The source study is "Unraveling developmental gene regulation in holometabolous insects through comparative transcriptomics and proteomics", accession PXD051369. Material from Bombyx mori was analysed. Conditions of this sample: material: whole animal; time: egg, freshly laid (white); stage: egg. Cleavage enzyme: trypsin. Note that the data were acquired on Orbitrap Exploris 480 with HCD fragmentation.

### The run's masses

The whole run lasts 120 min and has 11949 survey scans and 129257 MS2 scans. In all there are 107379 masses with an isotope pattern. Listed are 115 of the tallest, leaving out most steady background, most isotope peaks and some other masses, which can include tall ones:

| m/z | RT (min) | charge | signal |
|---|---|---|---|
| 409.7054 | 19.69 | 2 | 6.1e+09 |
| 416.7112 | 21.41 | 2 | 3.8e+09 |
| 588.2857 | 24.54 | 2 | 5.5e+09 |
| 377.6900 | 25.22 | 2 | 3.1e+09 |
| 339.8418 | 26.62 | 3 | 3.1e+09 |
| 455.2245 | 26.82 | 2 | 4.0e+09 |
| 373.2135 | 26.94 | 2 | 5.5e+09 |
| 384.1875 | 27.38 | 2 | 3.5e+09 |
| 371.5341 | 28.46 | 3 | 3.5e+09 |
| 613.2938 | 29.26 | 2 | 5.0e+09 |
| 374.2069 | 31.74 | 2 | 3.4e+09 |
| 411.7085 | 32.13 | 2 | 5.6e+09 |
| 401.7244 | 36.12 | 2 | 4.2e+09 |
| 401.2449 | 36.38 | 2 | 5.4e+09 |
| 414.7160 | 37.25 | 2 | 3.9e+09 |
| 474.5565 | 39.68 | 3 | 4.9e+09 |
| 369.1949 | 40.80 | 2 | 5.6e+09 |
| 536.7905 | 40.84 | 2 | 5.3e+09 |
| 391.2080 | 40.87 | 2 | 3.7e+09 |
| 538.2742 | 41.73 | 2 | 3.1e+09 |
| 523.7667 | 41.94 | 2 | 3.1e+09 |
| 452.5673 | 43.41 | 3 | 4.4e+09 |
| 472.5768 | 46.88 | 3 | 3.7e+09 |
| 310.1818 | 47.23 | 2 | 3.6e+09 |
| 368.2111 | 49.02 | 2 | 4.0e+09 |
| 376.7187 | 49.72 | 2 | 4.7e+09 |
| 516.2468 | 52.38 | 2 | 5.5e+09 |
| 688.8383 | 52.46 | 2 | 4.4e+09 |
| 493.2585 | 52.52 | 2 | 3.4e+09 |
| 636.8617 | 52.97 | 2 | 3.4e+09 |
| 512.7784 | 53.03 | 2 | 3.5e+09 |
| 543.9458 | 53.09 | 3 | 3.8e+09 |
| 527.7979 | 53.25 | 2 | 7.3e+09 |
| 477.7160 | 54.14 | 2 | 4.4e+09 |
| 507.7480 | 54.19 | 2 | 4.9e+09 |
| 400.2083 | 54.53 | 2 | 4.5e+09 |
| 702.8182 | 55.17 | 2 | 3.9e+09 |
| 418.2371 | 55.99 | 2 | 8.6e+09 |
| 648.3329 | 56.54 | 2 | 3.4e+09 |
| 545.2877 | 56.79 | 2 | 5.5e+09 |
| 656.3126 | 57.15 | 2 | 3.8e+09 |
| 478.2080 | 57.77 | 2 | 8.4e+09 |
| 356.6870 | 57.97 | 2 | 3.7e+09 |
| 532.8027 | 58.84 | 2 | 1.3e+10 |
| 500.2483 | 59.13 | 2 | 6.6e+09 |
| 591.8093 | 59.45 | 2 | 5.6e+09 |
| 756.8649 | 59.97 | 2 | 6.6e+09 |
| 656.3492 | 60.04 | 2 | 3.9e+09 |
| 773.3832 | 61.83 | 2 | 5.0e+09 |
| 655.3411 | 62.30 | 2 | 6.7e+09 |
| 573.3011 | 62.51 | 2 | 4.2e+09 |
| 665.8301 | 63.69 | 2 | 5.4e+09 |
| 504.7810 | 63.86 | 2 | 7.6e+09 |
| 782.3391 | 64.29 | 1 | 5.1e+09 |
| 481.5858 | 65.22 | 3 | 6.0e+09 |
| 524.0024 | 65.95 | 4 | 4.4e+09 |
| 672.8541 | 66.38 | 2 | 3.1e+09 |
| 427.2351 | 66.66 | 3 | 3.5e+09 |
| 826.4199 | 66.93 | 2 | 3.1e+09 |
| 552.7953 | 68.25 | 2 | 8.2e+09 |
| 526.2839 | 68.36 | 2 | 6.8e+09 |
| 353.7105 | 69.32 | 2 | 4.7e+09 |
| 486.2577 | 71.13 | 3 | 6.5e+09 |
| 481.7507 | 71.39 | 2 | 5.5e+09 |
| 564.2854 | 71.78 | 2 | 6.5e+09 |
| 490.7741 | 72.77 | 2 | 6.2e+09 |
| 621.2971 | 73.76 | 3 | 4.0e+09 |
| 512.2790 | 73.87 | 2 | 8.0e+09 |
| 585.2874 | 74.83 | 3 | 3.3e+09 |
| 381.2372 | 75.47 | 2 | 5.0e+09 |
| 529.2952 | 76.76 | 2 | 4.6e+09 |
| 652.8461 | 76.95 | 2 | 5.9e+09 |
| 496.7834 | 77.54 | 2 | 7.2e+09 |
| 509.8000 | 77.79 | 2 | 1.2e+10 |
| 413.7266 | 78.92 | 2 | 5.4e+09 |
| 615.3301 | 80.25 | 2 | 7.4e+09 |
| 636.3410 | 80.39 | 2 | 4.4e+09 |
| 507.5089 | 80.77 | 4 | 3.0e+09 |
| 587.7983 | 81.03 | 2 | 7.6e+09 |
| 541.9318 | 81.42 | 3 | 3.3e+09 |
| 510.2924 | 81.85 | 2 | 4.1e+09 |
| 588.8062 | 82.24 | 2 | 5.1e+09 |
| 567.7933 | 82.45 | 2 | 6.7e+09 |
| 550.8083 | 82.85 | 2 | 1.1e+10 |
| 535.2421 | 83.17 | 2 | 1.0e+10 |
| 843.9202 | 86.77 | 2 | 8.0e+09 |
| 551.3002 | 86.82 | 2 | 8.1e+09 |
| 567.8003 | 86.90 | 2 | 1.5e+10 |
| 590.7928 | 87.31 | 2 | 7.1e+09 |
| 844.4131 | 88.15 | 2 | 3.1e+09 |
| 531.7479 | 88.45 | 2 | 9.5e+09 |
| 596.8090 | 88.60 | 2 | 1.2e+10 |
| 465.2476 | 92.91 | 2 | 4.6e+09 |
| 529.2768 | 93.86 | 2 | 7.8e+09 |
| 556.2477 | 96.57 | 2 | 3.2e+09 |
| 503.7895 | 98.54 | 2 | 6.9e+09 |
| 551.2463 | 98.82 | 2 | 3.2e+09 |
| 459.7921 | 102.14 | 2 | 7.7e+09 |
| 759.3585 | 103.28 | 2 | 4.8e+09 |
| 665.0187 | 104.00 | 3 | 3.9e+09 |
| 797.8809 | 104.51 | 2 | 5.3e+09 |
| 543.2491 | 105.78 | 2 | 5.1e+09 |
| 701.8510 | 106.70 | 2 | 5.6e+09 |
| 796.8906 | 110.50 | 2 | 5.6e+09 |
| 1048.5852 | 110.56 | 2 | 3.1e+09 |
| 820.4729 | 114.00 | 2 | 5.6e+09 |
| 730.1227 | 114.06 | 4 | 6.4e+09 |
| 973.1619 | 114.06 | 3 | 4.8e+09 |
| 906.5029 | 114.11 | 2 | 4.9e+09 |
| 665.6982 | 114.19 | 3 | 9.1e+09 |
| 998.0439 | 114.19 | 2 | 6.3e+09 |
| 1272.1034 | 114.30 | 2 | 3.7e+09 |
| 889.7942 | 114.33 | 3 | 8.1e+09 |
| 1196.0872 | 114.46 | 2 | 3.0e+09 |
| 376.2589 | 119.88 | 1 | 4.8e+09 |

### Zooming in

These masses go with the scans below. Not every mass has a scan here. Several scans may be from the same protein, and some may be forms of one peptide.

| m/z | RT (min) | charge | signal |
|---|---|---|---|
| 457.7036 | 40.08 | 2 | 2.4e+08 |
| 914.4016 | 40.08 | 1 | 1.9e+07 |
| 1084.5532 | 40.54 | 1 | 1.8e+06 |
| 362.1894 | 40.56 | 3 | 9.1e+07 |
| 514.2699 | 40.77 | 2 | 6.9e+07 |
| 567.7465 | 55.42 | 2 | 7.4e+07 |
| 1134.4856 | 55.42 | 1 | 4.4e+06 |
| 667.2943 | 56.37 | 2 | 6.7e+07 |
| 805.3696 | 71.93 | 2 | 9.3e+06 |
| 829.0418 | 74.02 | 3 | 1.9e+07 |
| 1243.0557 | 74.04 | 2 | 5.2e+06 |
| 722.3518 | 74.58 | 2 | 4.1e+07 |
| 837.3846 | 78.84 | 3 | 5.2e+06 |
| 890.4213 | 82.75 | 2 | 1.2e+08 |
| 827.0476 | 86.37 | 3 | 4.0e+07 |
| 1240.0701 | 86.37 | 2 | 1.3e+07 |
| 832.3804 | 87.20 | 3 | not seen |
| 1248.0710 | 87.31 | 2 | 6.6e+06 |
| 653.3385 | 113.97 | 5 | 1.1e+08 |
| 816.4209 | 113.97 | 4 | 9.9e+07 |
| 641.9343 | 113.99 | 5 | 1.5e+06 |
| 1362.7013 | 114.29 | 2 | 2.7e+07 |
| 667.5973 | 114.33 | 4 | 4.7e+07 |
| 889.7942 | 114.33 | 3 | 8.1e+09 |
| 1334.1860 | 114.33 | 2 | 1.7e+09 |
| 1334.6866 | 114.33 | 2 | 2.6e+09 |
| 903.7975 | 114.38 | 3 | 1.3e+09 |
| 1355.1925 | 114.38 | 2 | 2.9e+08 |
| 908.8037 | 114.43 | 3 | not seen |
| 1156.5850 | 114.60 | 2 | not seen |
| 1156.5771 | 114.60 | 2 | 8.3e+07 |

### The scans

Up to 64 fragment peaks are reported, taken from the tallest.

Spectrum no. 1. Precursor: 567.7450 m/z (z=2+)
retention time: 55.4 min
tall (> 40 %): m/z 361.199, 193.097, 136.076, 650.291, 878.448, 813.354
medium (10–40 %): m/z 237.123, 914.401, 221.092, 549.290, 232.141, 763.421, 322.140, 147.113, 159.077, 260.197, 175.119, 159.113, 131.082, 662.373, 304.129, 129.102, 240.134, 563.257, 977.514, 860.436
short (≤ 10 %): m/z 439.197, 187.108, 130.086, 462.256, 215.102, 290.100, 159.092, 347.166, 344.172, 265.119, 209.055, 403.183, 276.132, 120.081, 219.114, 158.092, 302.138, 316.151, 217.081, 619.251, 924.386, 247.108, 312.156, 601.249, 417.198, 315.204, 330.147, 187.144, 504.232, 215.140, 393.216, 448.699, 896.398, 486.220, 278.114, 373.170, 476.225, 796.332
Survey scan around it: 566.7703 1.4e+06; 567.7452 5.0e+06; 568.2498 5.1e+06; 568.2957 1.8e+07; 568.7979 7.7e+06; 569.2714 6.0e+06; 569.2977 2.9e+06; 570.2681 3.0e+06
Peptide call: GYTYSSDWR 0.99
Assignments:
* 136.076 = imm(Y)
* 158.092 = y1-NH3+
* 159.092 = imm(W)
* 175.119 = y1+
* 193.097 = a2+
* 221.092 = b2+
* 237.123 = int(YT-CO)
* 247.108 = int(YT-H2O)
* 265.119 = int(YT)
* 290.100 = int(SSD)
* 304.129 = b3-H2O+
* 322.140 = b3+
* 344.172 = y2-NH3+
* 361.199 = y2+
* 448.699 = y7-H2O++
* 476.225 = y3+
* 563.257 = y4+
* 650.291 = y5+
* 796.332 = y6-NH3+
* 813.354 = y6+
* 896.398 = y7-H2O+
* 914.401 = y7+

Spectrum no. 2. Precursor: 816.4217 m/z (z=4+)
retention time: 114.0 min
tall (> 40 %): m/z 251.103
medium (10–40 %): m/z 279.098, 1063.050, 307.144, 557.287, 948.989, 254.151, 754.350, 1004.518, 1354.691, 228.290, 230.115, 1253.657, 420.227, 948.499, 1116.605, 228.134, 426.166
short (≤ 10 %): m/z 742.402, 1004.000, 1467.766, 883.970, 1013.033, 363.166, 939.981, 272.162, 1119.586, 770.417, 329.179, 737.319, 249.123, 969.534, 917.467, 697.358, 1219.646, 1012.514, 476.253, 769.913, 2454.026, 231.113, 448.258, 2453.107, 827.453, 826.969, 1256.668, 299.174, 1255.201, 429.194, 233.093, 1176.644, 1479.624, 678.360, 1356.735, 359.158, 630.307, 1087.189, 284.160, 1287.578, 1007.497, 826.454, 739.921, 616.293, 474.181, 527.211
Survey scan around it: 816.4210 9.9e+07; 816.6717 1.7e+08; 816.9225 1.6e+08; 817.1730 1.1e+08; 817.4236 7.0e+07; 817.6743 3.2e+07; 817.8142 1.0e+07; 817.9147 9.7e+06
Peptide call: DYFTNLASLLTQEDIALTHFNLK(cam)HLC(cam)K 0.90
Assignments:
* 228.134 = int(NL)
* 230.115 = int(TQ)
* 231.113 = int(FT-H2O)
* 249.123 = int(FT)
* 251.103 = a2+
* 254.151 = int(LAS-H2O)
* 272.162 = int(LAS)
* 279.098 = b2+
* 299.174 = int(NLA)
* 307.144 = y2+
* 329.179 = int(TNL)
* 359.158 = int(TQE)
* 363.166 = int(FTN)
* 420.227 = y3+
* 426.166 = b3+
* 474.181 = int(TQED)
* 476.253 = int(FTNL)
* 527.211 = b4+
* 557.287 = y4+
* 737.319 = b6-NH3+
* 742.402 = y5+
* 754.350 = b6+
* 769.913 = y12++
* 770.417 = y12++ M+1
* 826.454 = y13++
* 883.970 = y14++
* 939.981 = y15-NH3++
* 948.499 = y15++
* 969.534 = y7+
* 1004.000 = y16-NH3++
* 1007.497 = b9-H2O+
* 1012.514 = y16++
* 1063.050 = y17++
* 1116.605 = y8+
* 1119.586 = y18++
* 1219.646 = y20++
* 1253.657 = y9+
* 1354.691 = y10+
* 1467.766 = y11+

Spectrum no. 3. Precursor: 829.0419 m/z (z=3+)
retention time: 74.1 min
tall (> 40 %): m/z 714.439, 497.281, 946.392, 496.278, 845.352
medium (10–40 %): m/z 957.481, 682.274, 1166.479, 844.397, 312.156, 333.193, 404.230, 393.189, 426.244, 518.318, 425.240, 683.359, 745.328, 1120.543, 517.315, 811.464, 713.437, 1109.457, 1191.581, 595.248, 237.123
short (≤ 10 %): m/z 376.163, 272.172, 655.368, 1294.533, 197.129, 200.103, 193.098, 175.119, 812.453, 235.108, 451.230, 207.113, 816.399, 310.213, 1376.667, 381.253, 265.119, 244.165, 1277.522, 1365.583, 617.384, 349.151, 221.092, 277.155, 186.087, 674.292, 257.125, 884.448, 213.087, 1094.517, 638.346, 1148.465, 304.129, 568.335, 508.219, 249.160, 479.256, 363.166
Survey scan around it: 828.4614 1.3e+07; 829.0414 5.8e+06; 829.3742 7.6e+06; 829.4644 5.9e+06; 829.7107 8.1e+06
Peptide call: YGQSTHAVIYAQGYTYSSDW(diox)R 0.90
Assignments:
* 175.119 = y1+
* 193.098 = a2+
* 221.092 = b2+
* 257.125 = int(AQG)
* 349.151 = b3+
* 363.166 = int(YAQ)
* 376.163 = y2-NH3+
* 393.189 = y2+
* 508.219 = y3+
* 595.248 = y4+
* 674.292 = b6+
* 745.328 = b7+
* 816.399 = a8+
* 844.397 = b8+
* 845.352 = y6+
* 946.392 = y7+
* 957.481 = b9+
* 1109.457 = y8+
* 1120.543 = b10+
* 1148.465 = y9-H2O+
* 1166.479 = y9+
* 1191.581 = b11+
* 1294.533 = y10+
* 1365.583 = y11+
* 1376.667 = b13+

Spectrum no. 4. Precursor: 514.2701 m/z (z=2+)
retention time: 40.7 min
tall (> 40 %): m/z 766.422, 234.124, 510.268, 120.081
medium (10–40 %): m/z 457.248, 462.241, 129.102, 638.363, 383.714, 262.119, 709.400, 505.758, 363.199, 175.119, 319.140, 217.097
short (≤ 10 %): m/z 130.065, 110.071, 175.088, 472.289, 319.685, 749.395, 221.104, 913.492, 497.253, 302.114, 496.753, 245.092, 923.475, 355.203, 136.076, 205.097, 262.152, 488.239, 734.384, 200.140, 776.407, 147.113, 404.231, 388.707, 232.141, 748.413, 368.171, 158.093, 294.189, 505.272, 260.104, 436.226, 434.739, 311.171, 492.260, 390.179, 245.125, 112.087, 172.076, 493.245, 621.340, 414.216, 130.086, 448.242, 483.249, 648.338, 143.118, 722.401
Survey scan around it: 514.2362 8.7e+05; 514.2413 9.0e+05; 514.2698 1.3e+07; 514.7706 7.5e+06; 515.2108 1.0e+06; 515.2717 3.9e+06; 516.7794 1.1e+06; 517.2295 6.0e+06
Peptide call: NFGAKFTSR 0.99
Assignments:
* 112.087 = imm(R-NH3)
* 120.081 = imm(F)
* 158.093 = y1-NH3+
* 175.119 = y1+
* 200.140 = int(AK)
* 205.097 = int(FG)
* 234.124 = a2+
* 245.092 = b2-NH3+
* 245.125 = y2-NH3+
* 262.119 = b2+
* 262.152 = y2+
* 302.114 = b3-NH3+
* 311.171 = y5-NH3++
* 319.140 = b3+
* 319.685 = y5++
* 355.203 = y6++
* 363.199 = y3+
* 383.714 = y7++
* 390.179 = b4+
* 404.231 = int(FGAK)
* 448.242 = y8-H2O++
* 457.248 = y8++
* 492.260 = y4-H2O+
* 493.245 = y4-NH3+
* 505.758 = p-NH3++
* 510.268 = y4+
* 621.340 = y5-NH3+
* 638.363 = y5+
* 709.400 = y6+
* 748.413 = y7-H2O+
* 749.395 = y7-NH3+
* 766.422 = y7+
* 913.492 = y8+

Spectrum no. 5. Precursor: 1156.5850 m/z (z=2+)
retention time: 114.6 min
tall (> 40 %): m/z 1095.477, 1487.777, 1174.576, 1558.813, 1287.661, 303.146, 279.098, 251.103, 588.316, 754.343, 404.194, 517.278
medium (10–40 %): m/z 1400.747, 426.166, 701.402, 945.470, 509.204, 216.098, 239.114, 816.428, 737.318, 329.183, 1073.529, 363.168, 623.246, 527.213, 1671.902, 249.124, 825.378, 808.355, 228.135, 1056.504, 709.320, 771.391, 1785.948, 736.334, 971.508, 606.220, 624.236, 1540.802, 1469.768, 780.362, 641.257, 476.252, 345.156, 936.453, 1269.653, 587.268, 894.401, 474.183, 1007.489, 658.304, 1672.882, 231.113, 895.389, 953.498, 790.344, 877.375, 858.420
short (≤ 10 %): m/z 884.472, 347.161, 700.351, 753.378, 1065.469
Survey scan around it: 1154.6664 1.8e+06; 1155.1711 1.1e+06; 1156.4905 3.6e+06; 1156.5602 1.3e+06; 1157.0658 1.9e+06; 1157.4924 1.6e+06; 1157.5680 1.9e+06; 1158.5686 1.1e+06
Against scan 2, the neutral mass is about 950.50 Da lighter. Shared peaks include scan 2's b2+, b3+, b4+ and b6+. Shifted by that mass: that scan's y10+ to 404.194 (y3+ here).
Peptide call: DYFTNLASLLTQEDIALTHF 0.90
Assignments:
* 216.098 = int(TN)
* 228.135 = int(NL)
* 231.113 = int(FT-H2O)
* 239.114 = int(TH)
* 249.124 = int(FT)
* 251.103 = a2+
* 279.098 = b2+
* 303.146 = y2+
* 329.183 = int(TNL)
* 345.156 = int(FTN-H2O)
* 363.168 = int(FTN)
* 404.194 = y3+
* 426.166 = b3+
* 474.183 = int(TQED)
* 476.252 = int(FTNL)
* 509.204 = b4-H2O+
* 517.278 = y4+
* 527.213 = b4+
* 588.316 = y5+
* 623.246 = b5-H2O+
* 624.236 = b5-NH3+
* 641.257 = b5+
* 701.402 = y6+
* 736.334 = b6-H2O+
* 737.318 = b6-NH3+
* 754.343 = b6+
* 771.391 = y14-NH3++
* 808.355 = b7-NH3+
* 816.428 = y7+
* 825.378 = b7+
* 884.472 = y16-H2O++
* 894.401 = b8-H2O+
* 895.389 = b8-NH3+
* 945.470 = y8+
* 1007.489 = b9-H2O+
* 1056.504 = y9-NH3+
* 1073.529 = y9+
* 1174.576 = y10+
* 1269.653 = y11-H2O+
* 1287.661 = y11+
* 1400.747 = y12+
* 1469.768 = y13-H2O+
* 1487.777 = y13+
* 1540.802 = y14-H2O+
* 1558.813 = y14+
* 1671.902 = y15+
* 1785.948 = y16+

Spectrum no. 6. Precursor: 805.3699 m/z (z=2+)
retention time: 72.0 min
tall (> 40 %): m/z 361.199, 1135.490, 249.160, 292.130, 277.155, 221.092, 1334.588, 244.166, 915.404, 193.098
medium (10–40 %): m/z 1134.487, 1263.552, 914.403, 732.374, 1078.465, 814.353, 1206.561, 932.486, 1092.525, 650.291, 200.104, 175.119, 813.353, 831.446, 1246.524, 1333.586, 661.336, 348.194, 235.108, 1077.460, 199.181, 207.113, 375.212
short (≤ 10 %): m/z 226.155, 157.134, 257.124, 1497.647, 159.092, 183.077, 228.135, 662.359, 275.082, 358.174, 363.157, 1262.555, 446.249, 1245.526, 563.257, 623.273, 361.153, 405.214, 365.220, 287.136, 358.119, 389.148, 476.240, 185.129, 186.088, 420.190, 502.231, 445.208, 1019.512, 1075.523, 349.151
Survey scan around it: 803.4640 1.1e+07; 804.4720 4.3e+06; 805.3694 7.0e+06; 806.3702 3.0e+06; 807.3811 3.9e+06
Compared with scan 1, this peptide measures about 475.25 Da heavier. Shared peaks include that scan's y1+, y2+, y4+, y5+, y6+ and y7+.
Peptide call: IYAQGYTYSSDWR 0.99
Assignments:
* 159.092 = imm(W)
* 175.119 = y1+
* 249.160 = a2+
* 257.124 = int(AQG)
* 277.155 = b2+
* 348.194 = b3+
* 349.151 = int(QGY)
* 361.199 = y2+
* 389.148 = int(SDW)
* 420.190 = int(YAQG)
* 563.257 = y4+
* 650.291 = y5+
* 813.353 = y6+
* 914.403 = y7+
* 1077.460 = y8+
* 1134.487 = y9+
* 1245.526 = y10-NH3+
* 1262.555 = y10+
* 1333.586 = y11+

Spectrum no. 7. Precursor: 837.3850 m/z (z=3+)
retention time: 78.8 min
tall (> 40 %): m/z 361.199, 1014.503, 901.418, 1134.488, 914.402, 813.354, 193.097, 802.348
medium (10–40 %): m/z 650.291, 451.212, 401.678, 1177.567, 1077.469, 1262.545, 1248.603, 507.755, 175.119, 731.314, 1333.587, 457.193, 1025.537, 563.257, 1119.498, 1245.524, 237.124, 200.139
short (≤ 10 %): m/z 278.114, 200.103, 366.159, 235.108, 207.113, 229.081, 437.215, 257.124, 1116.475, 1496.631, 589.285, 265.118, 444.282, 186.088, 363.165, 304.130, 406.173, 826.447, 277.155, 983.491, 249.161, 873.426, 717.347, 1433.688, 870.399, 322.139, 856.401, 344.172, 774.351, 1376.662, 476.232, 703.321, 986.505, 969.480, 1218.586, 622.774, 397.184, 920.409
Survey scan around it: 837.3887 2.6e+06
Compared with scan 6, this peptide measures about 900.41 Da heavier. The peaks in common include scan 6's y4+, y5+, y6+, y7+, y8+, y9+, y10+ and y11+. Moved by the same mass: that scan's b2+ to 1177.567 (b10+ here), b3+ to 1248.603 (b11+ here).
Peptide call: (cam)-YGQSTHAVIYAQGYTYSSDWR 0.50
Assignments:
* 175.119 = y1+
* 186.088 = int(GQ)
* 193.097 = a1+
* 200.103 = int(AQ)
* 207.113 = int(YA-CO)
* 235.108 = int(YA)
* 237.124 = int(YT-CO)
* 249.161 = int(IY-CO)
* 257.124 = int(AQG)
* 265.118 = int(YT)
* 277.155 = int(IY)
* 278.114 = b2+
* 304.130 = int(GYT-H2O)
* 322.139 = int(GYT)
* 344.172 = y2-NH3+
* 361.199 = y2+
* 363.165 = int(YAQ)
* 366.159 = b6++
* 397.184 = int(STHA)
* 401.678 = b7++
* 406.173 = b3+
* 451.212 = b8++
* 507.755 = b9++
* 563.257 = y4+
* 589.285 = b10++
* 622.774 = y10-H2O++
* 650.291 = y5+
* 703.321 = a6+
* 717.347 = b13++
* 731.314 = b6+
* 774.351 = a7+
* 802.348 = b7+
* 813.354 = y6+
* 873.426 = a8+
* 901.418 = b8+
* 914.402 = y7+
* 986.505 = a9+
* 1014.503 = b9+
* 1077.469 = y8+
* 1116.475 = y9-H2O+
* 1134.488 = y9+
* 1177.567 = b10+
* 1245.524 = y10-NH3+
* 1248.603 = b11+
* 1262.545 = y10+
* 1333.587 = y11+
* 1376.662 = b12+
* 1433.688 = b13+

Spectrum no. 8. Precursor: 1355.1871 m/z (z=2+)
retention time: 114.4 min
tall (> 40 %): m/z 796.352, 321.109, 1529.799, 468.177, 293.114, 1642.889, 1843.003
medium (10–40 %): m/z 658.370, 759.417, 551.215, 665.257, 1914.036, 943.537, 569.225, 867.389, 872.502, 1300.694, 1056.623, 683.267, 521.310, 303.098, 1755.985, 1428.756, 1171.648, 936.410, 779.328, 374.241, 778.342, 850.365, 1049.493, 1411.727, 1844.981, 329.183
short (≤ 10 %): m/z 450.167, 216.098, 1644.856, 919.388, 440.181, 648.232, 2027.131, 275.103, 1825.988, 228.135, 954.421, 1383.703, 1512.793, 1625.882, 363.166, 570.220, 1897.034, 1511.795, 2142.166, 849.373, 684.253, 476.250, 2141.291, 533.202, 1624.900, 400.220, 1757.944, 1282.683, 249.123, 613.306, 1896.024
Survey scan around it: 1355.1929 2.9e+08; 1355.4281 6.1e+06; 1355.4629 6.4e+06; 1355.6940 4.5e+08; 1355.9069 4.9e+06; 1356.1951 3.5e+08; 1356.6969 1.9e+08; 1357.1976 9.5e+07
Peptide call: (ac)-DYFTNLASLLTQEDIALTHFNLK 0.85
Assignments:
* 216.098 = int(TN)
* 228.135 = int(NL)
* 249.123 = int(FT)
* 293.114 = a2+
* 303.098 = b2-H2O+
* 321.109 = b2+
* 329.183 = int(TNL)
* 363.166 = int(FTN)
* 374.241 = y3+
* 400.220 = int(TNLA)
* 440.181 = a3+
* 450.167 = b3-H2O+
* 468.177 = b3+
* 476.250 = int(FTNL)
* 521.310 = y4+
* 551.215 = b4-H2O+
* 569.225 = b4+
* 658.370 = y5+
* 665.257 = b5-H2O+
* 683.267 = b5+
* 759.417 = y6+
* 778.342 = b6-H2O+
* 779.328 = b6-NH3+
* 796.352 = b6+
* 849.373 = b7-H2O+
* 850.365 = b7-NH3+
* 867.389 = b7+
* 872.502 = y7+
* 936.410 = b8-H2O+
* 943.537 = y8+
* 954.421 = b8+
* 1049.493 = b9-H2O+
* 1056.623 = y9+
* 1171.648 = y10+
* 1282.683 = y11-H2O+
* 1300.694 = y11+
* 1411.727 = y12-NH3+
* 1428.756 = y12+
* 1511.795 = y13-H2O+
* 1512.793 = y13-H2O+ M+1
* 1529.799 = y13+
* 1642.889 = y14+
* 1825.988 = y16-NH3+
* 1843.003 = y16+
* 1896.024 = y17-H2O+
* 1897.034 = y17-H2O+ M+1
* 1914.036 = y17+
* 2027.131 = y18+

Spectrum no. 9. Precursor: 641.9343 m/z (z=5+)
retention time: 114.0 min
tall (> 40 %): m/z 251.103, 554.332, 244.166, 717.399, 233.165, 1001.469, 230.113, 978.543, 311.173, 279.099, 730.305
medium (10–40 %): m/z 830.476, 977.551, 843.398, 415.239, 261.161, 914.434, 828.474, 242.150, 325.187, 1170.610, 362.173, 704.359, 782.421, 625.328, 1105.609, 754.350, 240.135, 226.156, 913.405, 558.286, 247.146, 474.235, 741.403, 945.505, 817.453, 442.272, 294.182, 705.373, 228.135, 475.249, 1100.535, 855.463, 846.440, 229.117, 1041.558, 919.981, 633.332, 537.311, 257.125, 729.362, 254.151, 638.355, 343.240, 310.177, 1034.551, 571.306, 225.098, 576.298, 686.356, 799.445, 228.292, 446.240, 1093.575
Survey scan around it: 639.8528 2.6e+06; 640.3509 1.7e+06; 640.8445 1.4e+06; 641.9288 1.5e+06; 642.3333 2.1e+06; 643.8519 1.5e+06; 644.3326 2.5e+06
Relative to scan 2, the neutral mass is about 57.02 Da lighter. Recurring here: that scan's b2+ and b6+. Moved by the same mass, divided by the ion's charge: that scan's y12++ to 741.403, y14++ to 855.463, y15++ to 919.981, y17++ to 1034.551.
Peptide call: DYFTNLASLLTQEDIALTHFNLKHLC(cam)K 0.60
Assignments:
* 251.103 = a2+
* 279.099 = b2+
* 741.403 = y12++
* 754.350 = b6+
* 846.440 = y14-H2O++
* 855.463 = y14++
* 919.981 = y15++
* 1034.551 = y17++

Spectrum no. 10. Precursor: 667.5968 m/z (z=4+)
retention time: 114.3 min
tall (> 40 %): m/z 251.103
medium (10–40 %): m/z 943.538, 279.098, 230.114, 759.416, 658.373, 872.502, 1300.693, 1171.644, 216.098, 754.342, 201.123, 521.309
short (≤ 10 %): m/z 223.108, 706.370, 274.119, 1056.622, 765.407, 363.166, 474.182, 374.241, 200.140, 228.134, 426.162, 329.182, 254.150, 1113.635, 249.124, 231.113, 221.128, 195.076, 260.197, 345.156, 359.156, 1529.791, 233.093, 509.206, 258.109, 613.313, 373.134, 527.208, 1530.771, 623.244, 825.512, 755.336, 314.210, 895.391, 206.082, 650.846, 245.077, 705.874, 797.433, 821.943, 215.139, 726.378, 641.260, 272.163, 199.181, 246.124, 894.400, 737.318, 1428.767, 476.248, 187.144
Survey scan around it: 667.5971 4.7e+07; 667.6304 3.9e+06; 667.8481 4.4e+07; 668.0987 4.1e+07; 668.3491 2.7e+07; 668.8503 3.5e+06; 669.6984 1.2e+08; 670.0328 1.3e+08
Against scan 8, this peptide measures about 42.00 Da lighter. Recurring here: that scan's y6+, y7+, y8+, y9+, y10+, y11+, y12+ and y13+. Moved by the same mass: that scan's b5+ to 641.260, b6+ to 754.342.
Peptide call: DYFTNLASLLTQEDIALTHFNLK 0.99
Assignments:
* 187.144 = int(LT-CO)
* 200.140 = int(NL-CO)
* 201.123 = int(SL)
* 215.139 = int(LT)
* 216.098 = int(TN)
* 221.128 = int(FT-CO)
* 228.134 = int(NL)
* 230.114 = int(TQ)
* 231.113 = int(FT-H2O)
* 245.077 = int(ED)
* 249.124 = int(FT)
* 251.103 = a2+
* 254.150 = int(LAS-H2O)
* 258.109 = int(QE)
* 260.197 = y2+
* 272.163 = int(LAS)
* 279.098 = b2+
* 314.210 = int(SLL)
* 329.182 = int(TNL)
* 345.156 = int(FTN-H2O)
* 359.156 = int(TQE)
* 363.166 = int(FTN)
* 373.134 = int(QED)
* 374.241 = y3+
* 426.162 = b3+
* 474.182 = int(TQED)
* 476.248 = int(FTNL)
* 509.206 = b4-H2O+
* 521.309 = y4+
* 527.208 = b4+
* 623.244 = b5-H2O+
* 641.260 = b5+
* 650.846 = y11++
* 658.373 = y5+
* 705.874 = y12-H2O++
* 706.370 = y12-NH3++
* 737.318 = b6-NH3+
* 754.342 = b6+
* 759.416 = y6+
* 765.407 = y13++
* 821.943 = y14++
* 872.502 = y7+
* 894.400 = b8-H2O+
* 895.391 = b8-NH3+
* 943.538 = y8+
* 1056.622 = y9+
* 1171.644 = y10+
* 1300.693 = y11+
* 1428.767 = y12+
* 1529.791 = y13+

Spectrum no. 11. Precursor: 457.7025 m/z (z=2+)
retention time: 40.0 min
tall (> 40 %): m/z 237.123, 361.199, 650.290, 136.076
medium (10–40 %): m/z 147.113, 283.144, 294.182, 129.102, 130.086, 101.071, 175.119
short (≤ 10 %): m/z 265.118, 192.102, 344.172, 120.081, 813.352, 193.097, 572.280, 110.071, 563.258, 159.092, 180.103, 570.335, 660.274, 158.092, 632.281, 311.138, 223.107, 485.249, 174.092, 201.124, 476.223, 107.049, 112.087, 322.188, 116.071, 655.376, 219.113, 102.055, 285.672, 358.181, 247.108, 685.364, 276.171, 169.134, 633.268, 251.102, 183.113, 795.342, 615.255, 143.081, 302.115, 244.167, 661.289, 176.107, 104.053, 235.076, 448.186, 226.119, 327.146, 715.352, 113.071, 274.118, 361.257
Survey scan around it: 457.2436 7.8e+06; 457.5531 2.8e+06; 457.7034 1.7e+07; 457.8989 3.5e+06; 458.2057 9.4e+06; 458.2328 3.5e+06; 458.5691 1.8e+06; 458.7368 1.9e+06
Against scan 1, this peptide measures about 220.09 Da lighter. Shared peaks include scan 1's y1+, y2+, y3+, y4+, y5+ and y6+.
Peptide call: TYSSDWR 0.99
Assignments:
* 112.087 = imm(R-NH3)
* 136.076 = imm(Y)
* 158.092 = y1-NH3+
* 159.092 = imm(W)
* 175.119 = y1+
* 223.107 = int(YS-CO)
* 237.123 = a2+
* 247.108 = b2-H2O+
* 251.102 = int(YS)
* 265.118 = b2+
* 274.118 = int(DW-CO)
* 302.115 = int(DW)
* 344.172 = y2-NH3+
* 361.199 = y2+
* 476.223 = y3+
* 563.258 = y4+
* 632.281 = y5-H2O+
* 633.268 = y5-NH3+
* 650.290 = y5+
* 795.342 = y6-H2O+
* 813.352 = y6+

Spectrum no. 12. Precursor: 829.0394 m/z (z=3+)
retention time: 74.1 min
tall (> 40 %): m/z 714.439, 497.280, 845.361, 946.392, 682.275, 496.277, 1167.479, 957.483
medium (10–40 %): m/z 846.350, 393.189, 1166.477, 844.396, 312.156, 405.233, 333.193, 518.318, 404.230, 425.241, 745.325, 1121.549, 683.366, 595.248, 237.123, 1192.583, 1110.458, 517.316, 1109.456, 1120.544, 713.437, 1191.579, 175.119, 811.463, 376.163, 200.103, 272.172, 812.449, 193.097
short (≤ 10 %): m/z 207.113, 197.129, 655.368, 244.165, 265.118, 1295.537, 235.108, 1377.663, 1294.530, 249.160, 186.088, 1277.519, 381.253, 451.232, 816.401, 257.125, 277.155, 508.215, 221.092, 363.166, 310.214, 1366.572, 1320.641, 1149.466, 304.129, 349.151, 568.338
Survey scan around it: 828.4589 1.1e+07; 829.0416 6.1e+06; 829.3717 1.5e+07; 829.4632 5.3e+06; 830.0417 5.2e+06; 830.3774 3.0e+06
Same precursor as scan 3 and at about the same time. The peaks in common include scan 3's y1+, y2+, y3+, y4+, y7+, y8+, y9+ and y10+.
Peptide call: YGQSTHAVIYAQGYTYSSDW(diox)R 0.90
Assignments:
* 175.119 = y1+
* 193.097 = a2+
* 221.092 = b2+
* 257.125 = int(AQG)
* 349.151 = b3+
* 363.166 = int(YAQ)
* 376.163 = y2-NH3+
* 393.189 = y2+
* 508.215 = y3+
* 595.248 = y4+
* 682.275 = y5+
* 745.325 = b7+
* 816.401 = a8+
* 844.396 = b8+
* 946.392 = y7+
* 957.483 = b9+
* 1109.456 = y8+
* 1110.458 = y8+ M+1
* 1120.544 = b10+
* 1166.477 = y9+
* 1167.479 = y9+ M+1
* 1191.579 = b11+
* 1192.583 = b11+ M+1
* 1277.519 = y10-NH3+
* 1294.530 = y10+
* 1295.537 = y10+ M+1

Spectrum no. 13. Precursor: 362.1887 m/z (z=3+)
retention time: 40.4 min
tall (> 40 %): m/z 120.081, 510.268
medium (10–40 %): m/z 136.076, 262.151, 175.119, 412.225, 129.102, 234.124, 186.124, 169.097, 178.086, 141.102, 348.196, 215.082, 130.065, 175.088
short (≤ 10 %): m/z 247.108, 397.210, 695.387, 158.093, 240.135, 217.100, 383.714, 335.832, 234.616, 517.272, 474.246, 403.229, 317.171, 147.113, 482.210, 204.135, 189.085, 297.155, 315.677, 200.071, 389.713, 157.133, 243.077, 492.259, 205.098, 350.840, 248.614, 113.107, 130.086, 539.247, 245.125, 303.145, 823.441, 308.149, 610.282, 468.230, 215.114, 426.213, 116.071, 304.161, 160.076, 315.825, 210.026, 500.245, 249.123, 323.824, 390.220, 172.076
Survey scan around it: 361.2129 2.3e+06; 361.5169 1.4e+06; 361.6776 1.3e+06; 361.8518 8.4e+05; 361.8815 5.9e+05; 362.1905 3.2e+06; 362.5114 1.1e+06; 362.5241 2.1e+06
Against scan 4, the neutral mass is about 57.02 Da heavier. Recurring here: that scan's y1+, y2+ and y4+. Moved by the same mass, divided by the ion's charge: that scan's y5+ to 695.387, y5++ to 348.196, y6++ to 383.714, y7+ to 823.441, y7++ to 412.225.
Peptide call: NFGAK(cam)FTSR 0.90
Assignments:
* 120.081 = imm(F)
* 158.093 = y1-NH3+
* 175.119 = y1+
* 189.085 = int(TS)
* 205.098 = int(FG)
* 234.124 = a2+
* 245.125 = y2-NH3+
* 249.123 = int(FT)
* 262.151 = y2+
* 348.196 = y5++
* 383.714 = y6++
* 412.225 = y7++
* 492.259 = y4-H2O+
* 510.268 = y4+
* 695.387 = y5+
* 823.441 = y7+

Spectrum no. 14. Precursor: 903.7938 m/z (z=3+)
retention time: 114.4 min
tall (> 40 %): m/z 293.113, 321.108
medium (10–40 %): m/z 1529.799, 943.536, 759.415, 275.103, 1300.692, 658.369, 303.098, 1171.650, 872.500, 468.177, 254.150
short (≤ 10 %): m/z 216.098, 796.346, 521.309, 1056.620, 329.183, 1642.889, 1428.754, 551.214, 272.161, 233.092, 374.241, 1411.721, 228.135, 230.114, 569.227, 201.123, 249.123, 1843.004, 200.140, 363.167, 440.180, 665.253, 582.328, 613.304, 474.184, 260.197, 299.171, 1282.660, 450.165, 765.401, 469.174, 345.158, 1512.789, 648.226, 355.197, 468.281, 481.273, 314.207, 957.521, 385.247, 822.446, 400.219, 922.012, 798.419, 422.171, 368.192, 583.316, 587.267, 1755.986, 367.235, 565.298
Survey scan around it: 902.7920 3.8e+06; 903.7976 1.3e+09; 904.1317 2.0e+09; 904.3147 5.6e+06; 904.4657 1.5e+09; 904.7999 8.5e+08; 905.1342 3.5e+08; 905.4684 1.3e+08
The same neutral mass as scan 8, at another charge and at about the same time. The peaks in common include scan 8's y8+, y9+, y10+, y11+, y12+, y13+, y14+ and y16+.
Peptide call: (ac)-DYFTNLASLLTQEDIALTHFNLK 0.85
Assignments:
* 200.140 = int(NL-CO)
* 201.123 = int(SL)
* 216.098 = int(TN)
* 228.135 = int(NL)
* 230.114 = int(TQ)
* 249.123 = int(FT)
* 254.150 = int(LAS-H2O)
* 260.197 = y2+
* 272.161 = int(LAS)
* 293.113 = a2+
* 299.171 = int(NLA)
* 303.098 = b2-H2O+
* 314.207 = int(SLL)
* 321.108 = b2+
* 329.183 = int(TNL)
* 345.158 = int(FTN-H2O)
* 363.167 = int(FTN)
* 374.241 = y3+
* 385.247 = int(LASL)
* 400.219 = int(TNLA)
* 440.180 = a3+
* 450.165 = b3-H2O+
* 468.177 = b3+
* 474.184 = int(TQED)
* 521.309 = y4+
* 551.214 = b4-H2O+
* 569.227 = b4+
* 658.369 = y5+
* 665.253 = b5-H2O+
* 759.415 = y6+
* 765.401 = y13++
* 796.346 = b6+
* 872.500 = y7+
* 922.012 = y16++
* 943.536 = y8+
* 957.521 = y17++
* 1056.620 = y9+
* 1171.650 = y10+
* 1300.692 = y11+
* 1411.721 = y12-NH3+
* 1428.754 = y12+
* 1529.799 = y13+
* 1642.889 = y14+
* 1843.004 = y16+

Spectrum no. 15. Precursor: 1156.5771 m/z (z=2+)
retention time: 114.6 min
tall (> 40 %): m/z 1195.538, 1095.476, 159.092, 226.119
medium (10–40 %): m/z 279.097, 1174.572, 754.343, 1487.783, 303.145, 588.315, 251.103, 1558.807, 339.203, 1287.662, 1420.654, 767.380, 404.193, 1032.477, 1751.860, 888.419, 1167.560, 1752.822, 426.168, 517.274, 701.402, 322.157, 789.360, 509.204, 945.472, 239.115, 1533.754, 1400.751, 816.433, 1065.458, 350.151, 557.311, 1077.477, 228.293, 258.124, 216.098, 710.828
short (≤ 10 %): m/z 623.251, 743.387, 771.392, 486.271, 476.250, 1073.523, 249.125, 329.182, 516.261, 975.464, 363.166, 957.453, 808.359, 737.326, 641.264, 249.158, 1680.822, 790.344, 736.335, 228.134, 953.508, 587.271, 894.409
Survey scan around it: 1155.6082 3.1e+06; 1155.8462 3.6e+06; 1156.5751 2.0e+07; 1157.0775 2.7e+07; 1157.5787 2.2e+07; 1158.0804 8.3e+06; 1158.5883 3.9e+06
The same precursor as scan 5 and at about the same time. Recurring here: that scan's y7+, y8+, y9+, y10+, y11+, y12+, y13+ and y14+.
Peptide call: DYFTNLASLLTQEDIALTHF 0.99
Assignments:
* 251.103 = a2+
* 279.097 = b2+
* 303.145 = y2+
* 329.182 = int(TNL)
* 363.166 = int(FTN)
* 404.193 = y3+
* 426.168 = b3+
* 476.250 = int(FTNL)
* 509.204 = b4-H2O+
* 517.274 = y4+
* 588.315 = y5+
* 623.251 = b5-H2O+
* 641.264 = b5+
* 701.402 = y6+
* 736.335 = b6-H2O+
* 737.326 = b6-NH3+
* 754.343 = b6+
* 771.392 = y14-NH3++
* 808.359 = b7-NH3+
* 816.433 = y7+
* 894.409 = b8-H2O+
* 945.472 = y8+
* 1073.523 = y9+
* 1174.572 = y10+
* 1287.662 = y11+
* 1400.751 = y12+
* 1487.783 = y13+
* 1558.807 = y14+

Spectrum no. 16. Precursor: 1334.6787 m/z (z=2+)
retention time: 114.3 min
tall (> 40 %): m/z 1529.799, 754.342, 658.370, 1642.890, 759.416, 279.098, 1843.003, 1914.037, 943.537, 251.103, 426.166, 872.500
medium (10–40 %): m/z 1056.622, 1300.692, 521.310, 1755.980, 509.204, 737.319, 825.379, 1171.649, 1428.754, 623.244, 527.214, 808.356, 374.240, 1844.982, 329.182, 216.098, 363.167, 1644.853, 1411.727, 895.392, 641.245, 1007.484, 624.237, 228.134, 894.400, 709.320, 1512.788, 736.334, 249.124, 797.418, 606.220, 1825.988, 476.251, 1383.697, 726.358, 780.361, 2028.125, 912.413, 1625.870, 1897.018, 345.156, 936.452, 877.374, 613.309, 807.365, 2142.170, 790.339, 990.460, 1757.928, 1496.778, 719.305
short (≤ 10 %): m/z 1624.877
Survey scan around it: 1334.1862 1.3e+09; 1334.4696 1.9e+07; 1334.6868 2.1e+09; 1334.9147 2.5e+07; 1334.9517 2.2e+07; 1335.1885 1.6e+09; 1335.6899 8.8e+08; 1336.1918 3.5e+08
Peptide call: DYFTNLASLLTQEDIALTHFNLK isolated at M+1 0.90
Assignments:
* 216.098 = int(TN)
* 228.134 = int(NL)
* 249.124 = int(FT)
* 251.103 = a2+
* 279.098 = b2+
* 329.182 = int(TNL)
* 345.156 = int(FTN-H2O)
* 363.167 = int(FTN)
* 374.240 = y3+
* 426.166 = b3+
* 476.251 = int(FTNL)
* 509.204 = b4-H2O+
* 521.310 = y4+
* 527.214 = b4+
* 623.244 = b5-H2O+
* 624.237 = b5-NH3+
* 658.370 = y5+
* 736.334 = b6-H2O+
* 737.319 = b6-NH3+
* 754.342 = b6+
* 759.416 = y6+
* 807.365 = b7-H2O+
* 808.356 = b7-NH3+
* 825.379 = b7+
* 872.500 = y7+
* 894.400 = b8-H2O+
* 895.392 = b8-NH3+
* 912.413 = b8+
* 943.537 = y8+
* 1007.484 = b9-H2O+
* 1056.622 = y9+
* 1171.649 = y10+
* 1300.692 = y11+
* 1411.727 = y12-NH3+
* 1428.754 = y12+
* 1529.799 = y13+
* 1624.877 = y14-H2O+
* 1625.870 = y14-NH3+
* 1642.890 = y14+
* 1755.980 = y15+
* 1825.988 = y16-NH3+
* 1843.003 = y16+
* 1897.018 = y17-NH3+
* 1914.037 = y17+

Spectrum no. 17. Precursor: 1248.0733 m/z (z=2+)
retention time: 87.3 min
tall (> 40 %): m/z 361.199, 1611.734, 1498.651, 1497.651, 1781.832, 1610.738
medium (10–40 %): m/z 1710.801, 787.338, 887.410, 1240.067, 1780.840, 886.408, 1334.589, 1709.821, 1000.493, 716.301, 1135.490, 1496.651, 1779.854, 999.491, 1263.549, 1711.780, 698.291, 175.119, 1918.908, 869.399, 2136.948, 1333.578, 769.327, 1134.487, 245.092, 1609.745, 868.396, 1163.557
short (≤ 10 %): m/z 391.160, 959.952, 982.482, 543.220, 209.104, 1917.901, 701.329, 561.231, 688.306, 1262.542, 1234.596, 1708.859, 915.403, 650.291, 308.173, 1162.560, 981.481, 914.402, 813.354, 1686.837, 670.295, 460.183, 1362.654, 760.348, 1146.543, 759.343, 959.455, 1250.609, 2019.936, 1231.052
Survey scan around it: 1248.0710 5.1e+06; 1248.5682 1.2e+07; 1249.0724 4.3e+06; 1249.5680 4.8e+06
Compared with scan 6, this peptide measures about 885.41 Da heavier. The peaks in common include that scan's y1+, y2+, y5+, y6+, y7+, y9+, y10+ and y11+. Moved by the same mass: that scan's b2+ to 1162.560 (b10+ here).
Peptide call: (ac)-YGQSTHAVIYAQGYTYSSDWR 0.75
Assignments:
* 175.119 = y1+
* 245.092 = b2-H2O+
* 308.173 = int(HAV)
* 361.199 = y2+
* 391.160 = b3+
* 460.183 = b4-H2O+
* 561.231 = b5-H2O+
* 650.291 = y5+
* 688.306 = a6+
* 698.291 = b6-H2O+
* 701.329 = b13-NH3++
* 716.301 = b6+
* 759.343 = a7+
* 769.327 = b7-H2O+
* 787.338 = b7+
* 813.354 = y6+
* 868.396 = b8-H2O+
* 886.408 = b8+
* 914.402 = y7+
* 981.481 = b9-H2O+
* 999.491 = b9+
* 1134.487 = y9+
* 1162.560 = b10+
* 1262.542 = y10+
* 1333.578 = y11+
* 1496.651 = y12+

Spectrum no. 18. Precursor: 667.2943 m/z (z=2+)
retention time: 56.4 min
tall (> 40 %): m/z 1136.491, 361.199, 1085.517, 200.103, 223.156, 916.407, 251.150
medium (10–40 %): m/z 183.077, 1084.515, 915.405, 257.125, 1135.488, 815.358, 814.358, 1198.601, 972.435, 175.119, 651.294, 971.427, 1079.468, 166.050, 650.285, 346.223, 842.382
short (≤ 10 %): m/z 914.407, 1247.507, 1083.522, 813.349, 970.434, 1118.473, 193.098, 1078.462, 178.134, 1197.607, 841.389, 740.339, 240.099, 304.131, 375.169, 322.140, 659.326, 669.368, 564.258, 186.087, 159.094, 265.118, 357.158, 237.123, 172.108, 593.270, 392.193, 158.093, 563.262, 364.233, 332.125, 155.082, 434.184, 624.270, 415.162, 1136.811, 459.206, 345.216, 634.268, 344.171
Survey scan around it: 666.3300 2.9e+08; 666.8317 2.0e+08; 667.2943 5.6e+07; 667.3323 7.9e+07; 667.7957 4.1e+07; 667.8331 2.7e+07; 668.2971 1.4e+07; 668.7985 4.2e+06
Compared with scan 1, the neutral mass is about 199.10 Da heavier. Shared peaks include scan 1's y1+, y2+, y4+, y5+, y6+ and y7+.
Peptide call: AQGYTYSSDWR 0.99
Assignments:
* 158.093 = y1-NH3+
* 159.094 = imm(W)
* 172.108 = a2+
* 175.119 = y1+
* 183.077 = b2-NH3+
* 200.103 = b2+
* 240.099 = b3-NH3+
* 257.125 = b3+
* 304.131 = int(GYT-H2O)
* 322.140 = int(GYT)
* 344.171 = y2-NH3+
* 361.199 = y2+
* 459.206 = y3-NH3+
* 563.262 = y4+
* 650.285 = y5+
* 813.349 = y6+
* 914.407 = y7+

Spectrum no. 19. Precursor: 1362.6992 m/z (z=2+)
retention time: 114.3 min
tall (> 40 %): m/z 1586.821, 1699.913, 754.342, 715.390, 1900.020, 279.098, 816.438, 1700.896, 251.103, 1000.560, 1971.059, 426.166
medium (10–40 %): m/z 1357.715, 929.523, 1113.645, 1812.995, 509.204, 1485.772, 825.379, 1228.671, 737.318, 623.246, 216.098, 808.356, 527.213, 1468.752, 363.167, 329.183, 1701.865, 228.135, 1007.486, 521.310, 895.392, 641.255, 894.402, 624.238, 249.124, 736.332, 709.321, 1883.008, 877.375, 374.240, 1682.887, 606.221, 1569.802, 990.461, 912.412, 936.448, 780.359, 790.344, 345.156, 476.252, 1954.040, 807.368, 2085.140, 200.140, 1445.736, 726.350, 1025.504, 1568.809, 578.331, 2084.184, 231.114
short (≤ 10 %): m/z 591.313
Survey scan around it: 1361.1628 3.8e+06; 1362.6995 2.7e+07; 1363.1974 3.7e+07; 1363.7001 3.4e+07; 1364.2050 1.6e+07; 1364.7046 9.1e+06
Compared with scan 10, this peptide measures about 57.03 Da heavier. Recurring here: scan 10's b2+, b3+, b4+, b5+, b6+, y3+ and y4+. Moved by the same mass: that scan's y5+ to 715.390, y6+ to 816.438, y7+ to 929.523, y8+ to 1000.560, y9+ to 1113.645.
Peptide call: DYFTNLASLLTQEDIALTH(cam)FNLK 0.75
Assignments:
* 200.140 = int(NL-CO)
* 216.098 = int(TN)
* 228.135 = int(NL)
* 231.114 = int(FT-H2O)
* 249.124 = int(FT)
* 251.103 = a2+
* 279.098 = b2+
* 329.183 = int(TNL)
* 345.156 = int(FTN-H2O)
* 363.167 = int(FTN)
* 374.240 = y3+
* 426.166 = b3+
* 476.252 = int(FTNL)
* 509.204 = b4-H2O+
* 521.310 = y4+
* 527.213 = b4+
* 623.246 = b5-H2O+
* 624.238 = b5-NH3+
* 641.255 = b5+
* 715.390 = y5+
* 726.350 = a6+
* 736.332 = b6-H2O+
* 737.318 = b6-NH3+
* 754.342 = b6+
* 807.368 = b7-H2O+
* 808.356 = b7-NH3+
* 816.438 = y6+
* 825.379 = b7+
* 894.402 = b8-H2O+
* 895.392 = b8-NH3+
* 912.412 = b8+
* 929.523 = y7+
* 1000.560 = y8+
* 1007.486 = b9-H2O+
* 1025.504 = b9+
* 1113.645 = y9+
* 1228.671 = y10+
* 1357.715 = y11+
* 1468.752 = y12-NH3+
* 1485.772 = y12+
* 1568.809 = y13-H2O+
* 1569.802 = y13-NH3+
* 1586.821 = y13+
* 1682.887 = y14-NH3+
* 1699.913 = y14+
* 1812.995 = y15+
* 1883.008 = y16-NH3+
* 1900.020 = y16+
* 1954.040 = y17-NH3+
* 1971.059 = y17+

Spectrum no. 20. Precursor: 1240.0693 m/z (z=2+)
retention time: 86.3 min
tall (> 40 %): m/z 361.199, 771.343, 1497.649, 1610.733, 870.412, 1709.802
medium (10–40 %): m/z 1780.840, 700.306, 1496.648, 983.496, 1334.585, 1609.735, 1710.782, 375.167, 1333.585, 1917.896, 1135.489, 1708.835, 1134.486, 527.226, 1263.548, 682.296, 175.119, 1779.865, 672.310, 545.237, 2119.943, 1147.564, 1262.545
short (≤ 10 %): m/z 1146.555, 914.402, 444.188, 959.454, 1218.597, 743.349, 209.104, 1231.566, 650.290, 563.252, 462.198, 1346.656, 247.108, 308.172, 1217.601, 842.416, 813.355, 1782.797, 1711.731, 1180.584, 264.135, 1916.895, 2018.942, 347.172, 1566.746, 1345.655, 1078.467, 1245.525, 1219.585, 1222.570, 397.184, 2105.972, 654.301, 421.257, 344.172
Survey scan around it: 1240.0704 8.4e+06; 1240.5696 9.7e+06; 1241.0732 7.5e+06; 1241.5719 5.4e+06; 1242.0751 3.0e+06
Compared with scan 6, this peptide measures about 869.40 Da heavier. Shared peaks include that scan's y1+, y2+, y5+, y6+, y7+, y9+, y10+ and y11+. Shifted by that mass: scan 6's b2+ to 1146.555 (b10+ here), b3+ to 1217.601 (b11+ here).
Peptide call: (+26)-YGQSTHAVIYAQGYTYSSDWR 0.85
Assignments:
* 175.119 = y1+
* 209.104 = int(HA)
* 247.108 = b2+
* 308.172 = int(HAV)
* 344.172 = y2-NH3+
* 347.172 = a3+
* 361.199 = y2+
* 375.167 = b3+
* 397.184 = int(STHA)
* 421.257 = int(HAVI)
* 444.188 = b4-H2O+
* 462.198 = b4+
* 545.237 = b5-H2O+
* 563.252 = b5+
* 650.290 = y5+
* 672.310 = a6+
* 682.296 = b6-H2O+
* 700.306 = b6+
* 743.349 = a7+
* 771.343 = b7+
* 813.355 = y6+
* 842.416 = a8+
* 870.412 = b8+
* 914.402 = y7+
* 983.496 = b9+
* 1134.486 = y9+
* 1135.489 = y9+ M+1
* 1146.555 = b10+
* 1147.564 = b10+ M+1
* 1217.601 = b11+
* 1218.597 = b11+ M+1
* 1231.566 = p-NH3++
* 1245.525 = y10-NH3+
* 1262.545 = y10+
* 1263.548 = y10+ M+1
* 1333.585 = y11+
* 1334.585 = y11+ M+1
* 1345.655 = b12+
* 1496.648 = y12+
* 1497.649 = y12+ M+1
* 1609.735 = y13+
* 1916.895 = b17+

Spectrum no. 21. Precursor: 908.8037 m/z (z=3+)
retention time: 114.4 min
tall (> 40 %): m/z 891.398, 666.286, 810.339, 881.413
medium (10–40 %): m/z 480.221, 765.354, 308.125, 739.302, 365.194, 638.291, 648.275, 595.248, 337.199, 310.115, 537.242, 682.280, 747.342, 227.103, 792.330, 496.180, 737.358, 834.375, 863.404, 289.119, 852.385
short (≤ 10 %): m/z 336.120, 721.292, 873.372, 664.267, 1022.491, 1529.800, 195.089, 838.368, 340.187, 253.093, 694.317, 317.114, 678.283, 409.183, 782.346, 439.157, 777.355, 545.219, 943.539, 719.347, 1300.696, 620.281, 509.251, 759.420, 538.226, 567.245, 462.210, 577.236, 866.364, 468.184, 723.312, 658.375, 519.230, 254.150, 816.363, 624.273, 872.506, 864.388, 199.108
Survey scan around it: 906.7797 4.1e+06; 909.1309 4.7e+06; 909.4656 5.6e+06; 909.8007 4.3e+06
Peptide call: D(cam)YFTNLASLLTQEDIALTHFNLK 0.20 or (cam)-DYFTNLASLLTQEDIALTHFNLK 0.15
These differ only in where the modification sits.
Assignments, assuming the first:
* 308.125 = a2+
* 336.120 = b2+
* 658.375 = y5+
* 759.420 = y6+
* 864.388 = b7-H2O+
* 872.506 = y7+
* 943.539 = y8+
* 1300.696 = y11+
* 1529.800 = y13+

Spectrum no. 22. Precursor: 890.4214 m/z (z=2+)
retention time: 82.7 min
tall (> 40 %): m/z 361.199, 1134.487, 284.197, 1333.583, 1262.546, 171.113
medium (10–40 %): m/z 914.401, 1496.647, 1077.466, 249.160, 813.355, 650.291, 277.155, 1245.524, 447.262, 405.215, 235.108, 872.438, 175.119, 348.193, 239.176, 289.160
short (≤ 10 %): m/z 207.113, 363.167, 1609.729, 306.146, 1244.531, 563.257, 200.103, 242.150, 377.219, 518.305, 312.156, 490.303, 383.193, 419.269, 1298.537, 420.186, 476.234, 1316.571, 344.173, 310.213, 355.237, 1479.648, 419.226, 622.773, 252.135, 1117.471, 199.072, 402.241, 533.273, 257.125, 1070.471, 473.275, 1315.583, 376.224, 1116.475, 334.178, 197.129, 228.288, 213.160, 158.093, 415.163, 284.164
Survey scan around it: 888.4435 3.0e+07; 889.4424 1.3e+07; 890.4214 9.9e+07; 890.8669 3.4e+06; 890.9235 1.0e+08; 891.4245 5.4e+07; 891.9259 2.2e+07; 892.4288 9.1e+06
Compared with scan 6, the neutral mass is about 170.10 Da heavier. Recurring here: scan 6's y4+, y5+, y6+, y7+, y8+, y9+, y10+ and y11+. Moved by the same mass: scan 6's b2+ to 447.262 (b4+ here).
Peptide call: AVIYAQGYTYSSDWR 0.99
Assignments:
* 158.093 = y1-NH3+
* 171.113 = b2+
* 175.119 = y1+
* 200.103 = int(AQ)
* 207.113 = int(YA-CO)
* 213.160 = int(VI)
* 235.108 = int(YA)
* 249.160 = int(IY-CO)
* 257.125 = int(AQG)
* 277.155 = int(IY)
* 284.197 = b3+
* 344.173 = y2-NH3+
* 348.193 = int(IYA)
* 361.199 = y2+
* 363.167 = int(YAQ)
* 376.224 = int(VIY)
* 419.269 = a4+
* 420.186 = int(YAQG)
* 447.262 = b4+
* 563.257 = y4+
* 622.773 = y10-H2O++
* 650.291 = y5+
* 813.355 = y6+
* 914.401 = y7+
* 1077.466 = y8+
* 1116.475 = y9-H2O+
* 1117.471 = y9-H2O+ M+1
* 1134.487 = y9+
* 1244.531 = y10-H2O+
* 1245.524 = y10-NH3+
* 1262.546 = y10+
* 1315.583 = y11-H2O+
* 1333.583 = y11+
* 1496.647 = y12+
* 1609.729 = y13+

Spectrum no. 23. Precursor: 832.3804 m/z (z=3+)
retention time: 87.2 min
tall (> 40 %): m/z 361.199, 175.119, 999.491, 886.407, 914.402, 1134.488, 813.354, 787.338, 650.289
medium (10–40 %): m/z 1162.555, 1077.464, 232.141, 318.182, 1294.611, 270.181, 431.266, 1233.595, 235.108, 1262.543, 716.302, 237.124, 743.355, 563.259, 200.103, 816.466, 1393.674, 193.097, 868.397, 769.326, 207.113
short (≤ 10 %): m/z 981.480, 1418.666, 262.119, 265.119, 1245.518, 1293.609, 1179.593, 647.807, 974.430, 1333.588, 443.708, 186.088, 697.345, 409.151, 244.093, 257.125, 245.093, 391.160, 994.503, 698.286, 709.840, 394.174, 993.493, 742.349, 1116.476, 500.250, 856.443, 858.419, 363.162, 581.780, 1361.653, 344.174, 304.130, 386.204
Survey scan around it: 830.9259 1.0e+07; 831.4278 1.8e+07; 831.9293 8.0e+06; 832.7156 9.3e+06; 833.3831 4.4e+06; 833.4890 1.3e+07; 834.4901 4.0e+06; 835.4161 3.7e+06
Relative to scan 20, this peptide measures about 16.00 Da heavier. Recurring here: scan 20's y1+, y2+, y5+, y6+, y7+, y9+, y10+ and y11+. Shifted by that mass: scan 20's b3+ to 391.160, b6+ to 716.302, b7+ to 787.338, b8+ to 886.407, b9+ to 999.491.
Peptide call: (ac)-YGQSTHAVIYAQGYTYSSDWR 0.65
Assignments:
* 175.119 = y1+
* 186.088 = int(GQ)
* 200.103 = int(AQ)
* 235.108 = a2+
* 237.124 = int(YT-CO)
* 245.093 = b2-H2O+
* 257.125 = int(AQG)
* 265.119 = int(YT)
* 344.174 = y2-NH3+
* 361.199 = y2+
* 391.160 = b3+
* 394.174 = b7++
* 443.708 = b8++
* 500.250 = b9++
* 563.259 = y4+
* 581.780 = b10++
* 650.289 = y5+
* 698.286 = b6-H2O+
* 709.840 = b13++
* 716.302 = b6+
* 769.326 = b7-H2O+
* 787.338 = b7+
* 813.354 = y6+
* 868.397 = b8-H2O+
* 886.407 = b8+
* 914.402 = y7+
* 981.480 = b9-H2O+
* 999.491 = b9+
* 1077.464 = y8+
* 1116.476 = y9-H2O+
* 1134.488 = y9+
* 1162.555 = b10+
* 1233.595 = b11+
* 1245.518 = y10-NH3+
* 1262.543 = y10+
* 1333.588 = y11+
* 1361.653 = b12+
* 1418.666 = b13+

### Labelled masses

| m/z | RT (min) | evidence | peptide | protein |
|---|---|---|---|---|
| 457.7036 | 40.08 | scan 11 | TYSSDWR | VG |
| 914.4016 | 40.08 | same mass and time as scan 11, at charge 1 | TYSSDWR | VG |
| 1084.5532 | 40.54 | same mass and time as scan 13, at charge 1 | NFGAK(cam)FTSR | VG |
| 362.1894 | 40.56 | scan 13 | NFGAK(cam)FTSR | VG |
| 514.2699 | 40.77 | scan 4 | NFGAKFTSR | VG |
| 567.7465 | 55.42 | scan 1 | GYTYSSDWR | VG |
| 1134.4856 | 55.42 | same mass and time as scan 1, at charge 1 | GYTYSSDWR | VG |
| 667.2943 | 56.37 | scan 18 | AQGYTYSSDWR | VG |
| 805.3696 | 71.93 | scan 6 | IYAQGYTYSSDWR | VG |
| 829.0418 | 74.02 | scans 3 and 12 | YGQSTHAVIYAQGYTYSSDW(diox)R | VG |
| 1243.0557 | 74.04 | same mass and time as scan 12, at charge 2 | YGQSTHAVIYAQGYTYSSDW(diox)R | VG |
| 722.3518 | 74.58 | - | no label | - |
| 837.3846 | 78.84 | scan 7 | (cam)-YGQSTHAVIYAQGYTYSSDWR (uncertain) | VG, if the peptide is right |
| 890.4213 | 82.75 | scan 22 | AVIYAQGYTYSSDWR | VG |
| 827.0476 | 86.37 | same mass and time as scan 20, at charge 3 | (+26)-YGQSTHAVIYAQGYTYSSDWR | VG |
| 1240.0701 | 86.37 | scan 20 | (+26)-YGQSTHAVIYAQGYTYSSDWR | VG |
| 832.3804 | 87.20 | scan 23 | (ac)-YGQSTHAVIYAQGYTYSSDWR (uncertain) | VG, if the peptide is right |
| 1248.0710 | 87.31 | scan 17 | (ac)-YGQSTHAVIYAQGYTYSSDWR (uncertain) | VG, if the peptide is right |
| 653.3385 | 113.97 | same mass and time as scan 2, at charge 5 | DYFTNLASLLTQEDIALTHFNLK(cam)HLC(cam)K | VG |
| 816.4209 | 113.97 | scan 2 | DYFTNLASLLTQEDIALTHFNLK(cam)HLC(cam)K | VG |
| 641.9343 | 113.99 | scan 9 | DYFTNLASLLTQEDIALTHFNLKHLC(cam)K (uncertain) | VG, if the peptide is right |
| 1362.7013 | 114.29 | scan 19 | DYFTNLASLLTQEDIALTH(cam)FNLK (uncertain) | VG, if the peptide is right |
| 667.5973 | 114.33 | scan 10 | DYFTNLASLLTQEDIALTHFNLK | VG |
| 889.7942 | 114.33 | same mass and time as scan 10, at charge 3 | DYFTNLASLLTQEDIALTHFNLK | VG |
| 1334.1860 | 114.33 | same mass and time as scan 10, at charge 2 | DYFTNLASLLTQEDIALTHFNLK | VG |
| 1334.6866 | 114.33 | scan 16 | DYFTNLASLLTQEDIALTHFNLK isolated at M+1 | VG |
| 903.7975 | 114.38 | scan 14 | (ac)-DYFTNLASLLTQEDIALTHFNLK | VG |
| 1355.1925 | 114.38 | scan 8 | (ac)-DYFTNLASLLTQEDIALTHFNLK | VG |
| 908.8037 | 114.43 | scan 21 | D(cam)YFTNLASLLTQEDIALTHFNLK (only a guess) | VG, if the peptide is right |
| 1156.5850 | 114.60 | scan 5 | DYFTNLASLLTQEDIALTHF | VG |
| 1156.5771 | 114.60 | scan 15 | DYFTNLASLLTQEDIALTHF | VG |

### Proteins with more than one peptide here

- Scans 1, 2, 3, 4, 5, 6, 8, 10, 11, 12, 13, 14, 15, 16, 18, 20 and 22: 10 peptides of Vitellogenin (VG, Q27309). These scans cover residues 1086-1142 of its 1782 residues. Scans 7, 9, 17, 19, 21 and 23 may belong here too.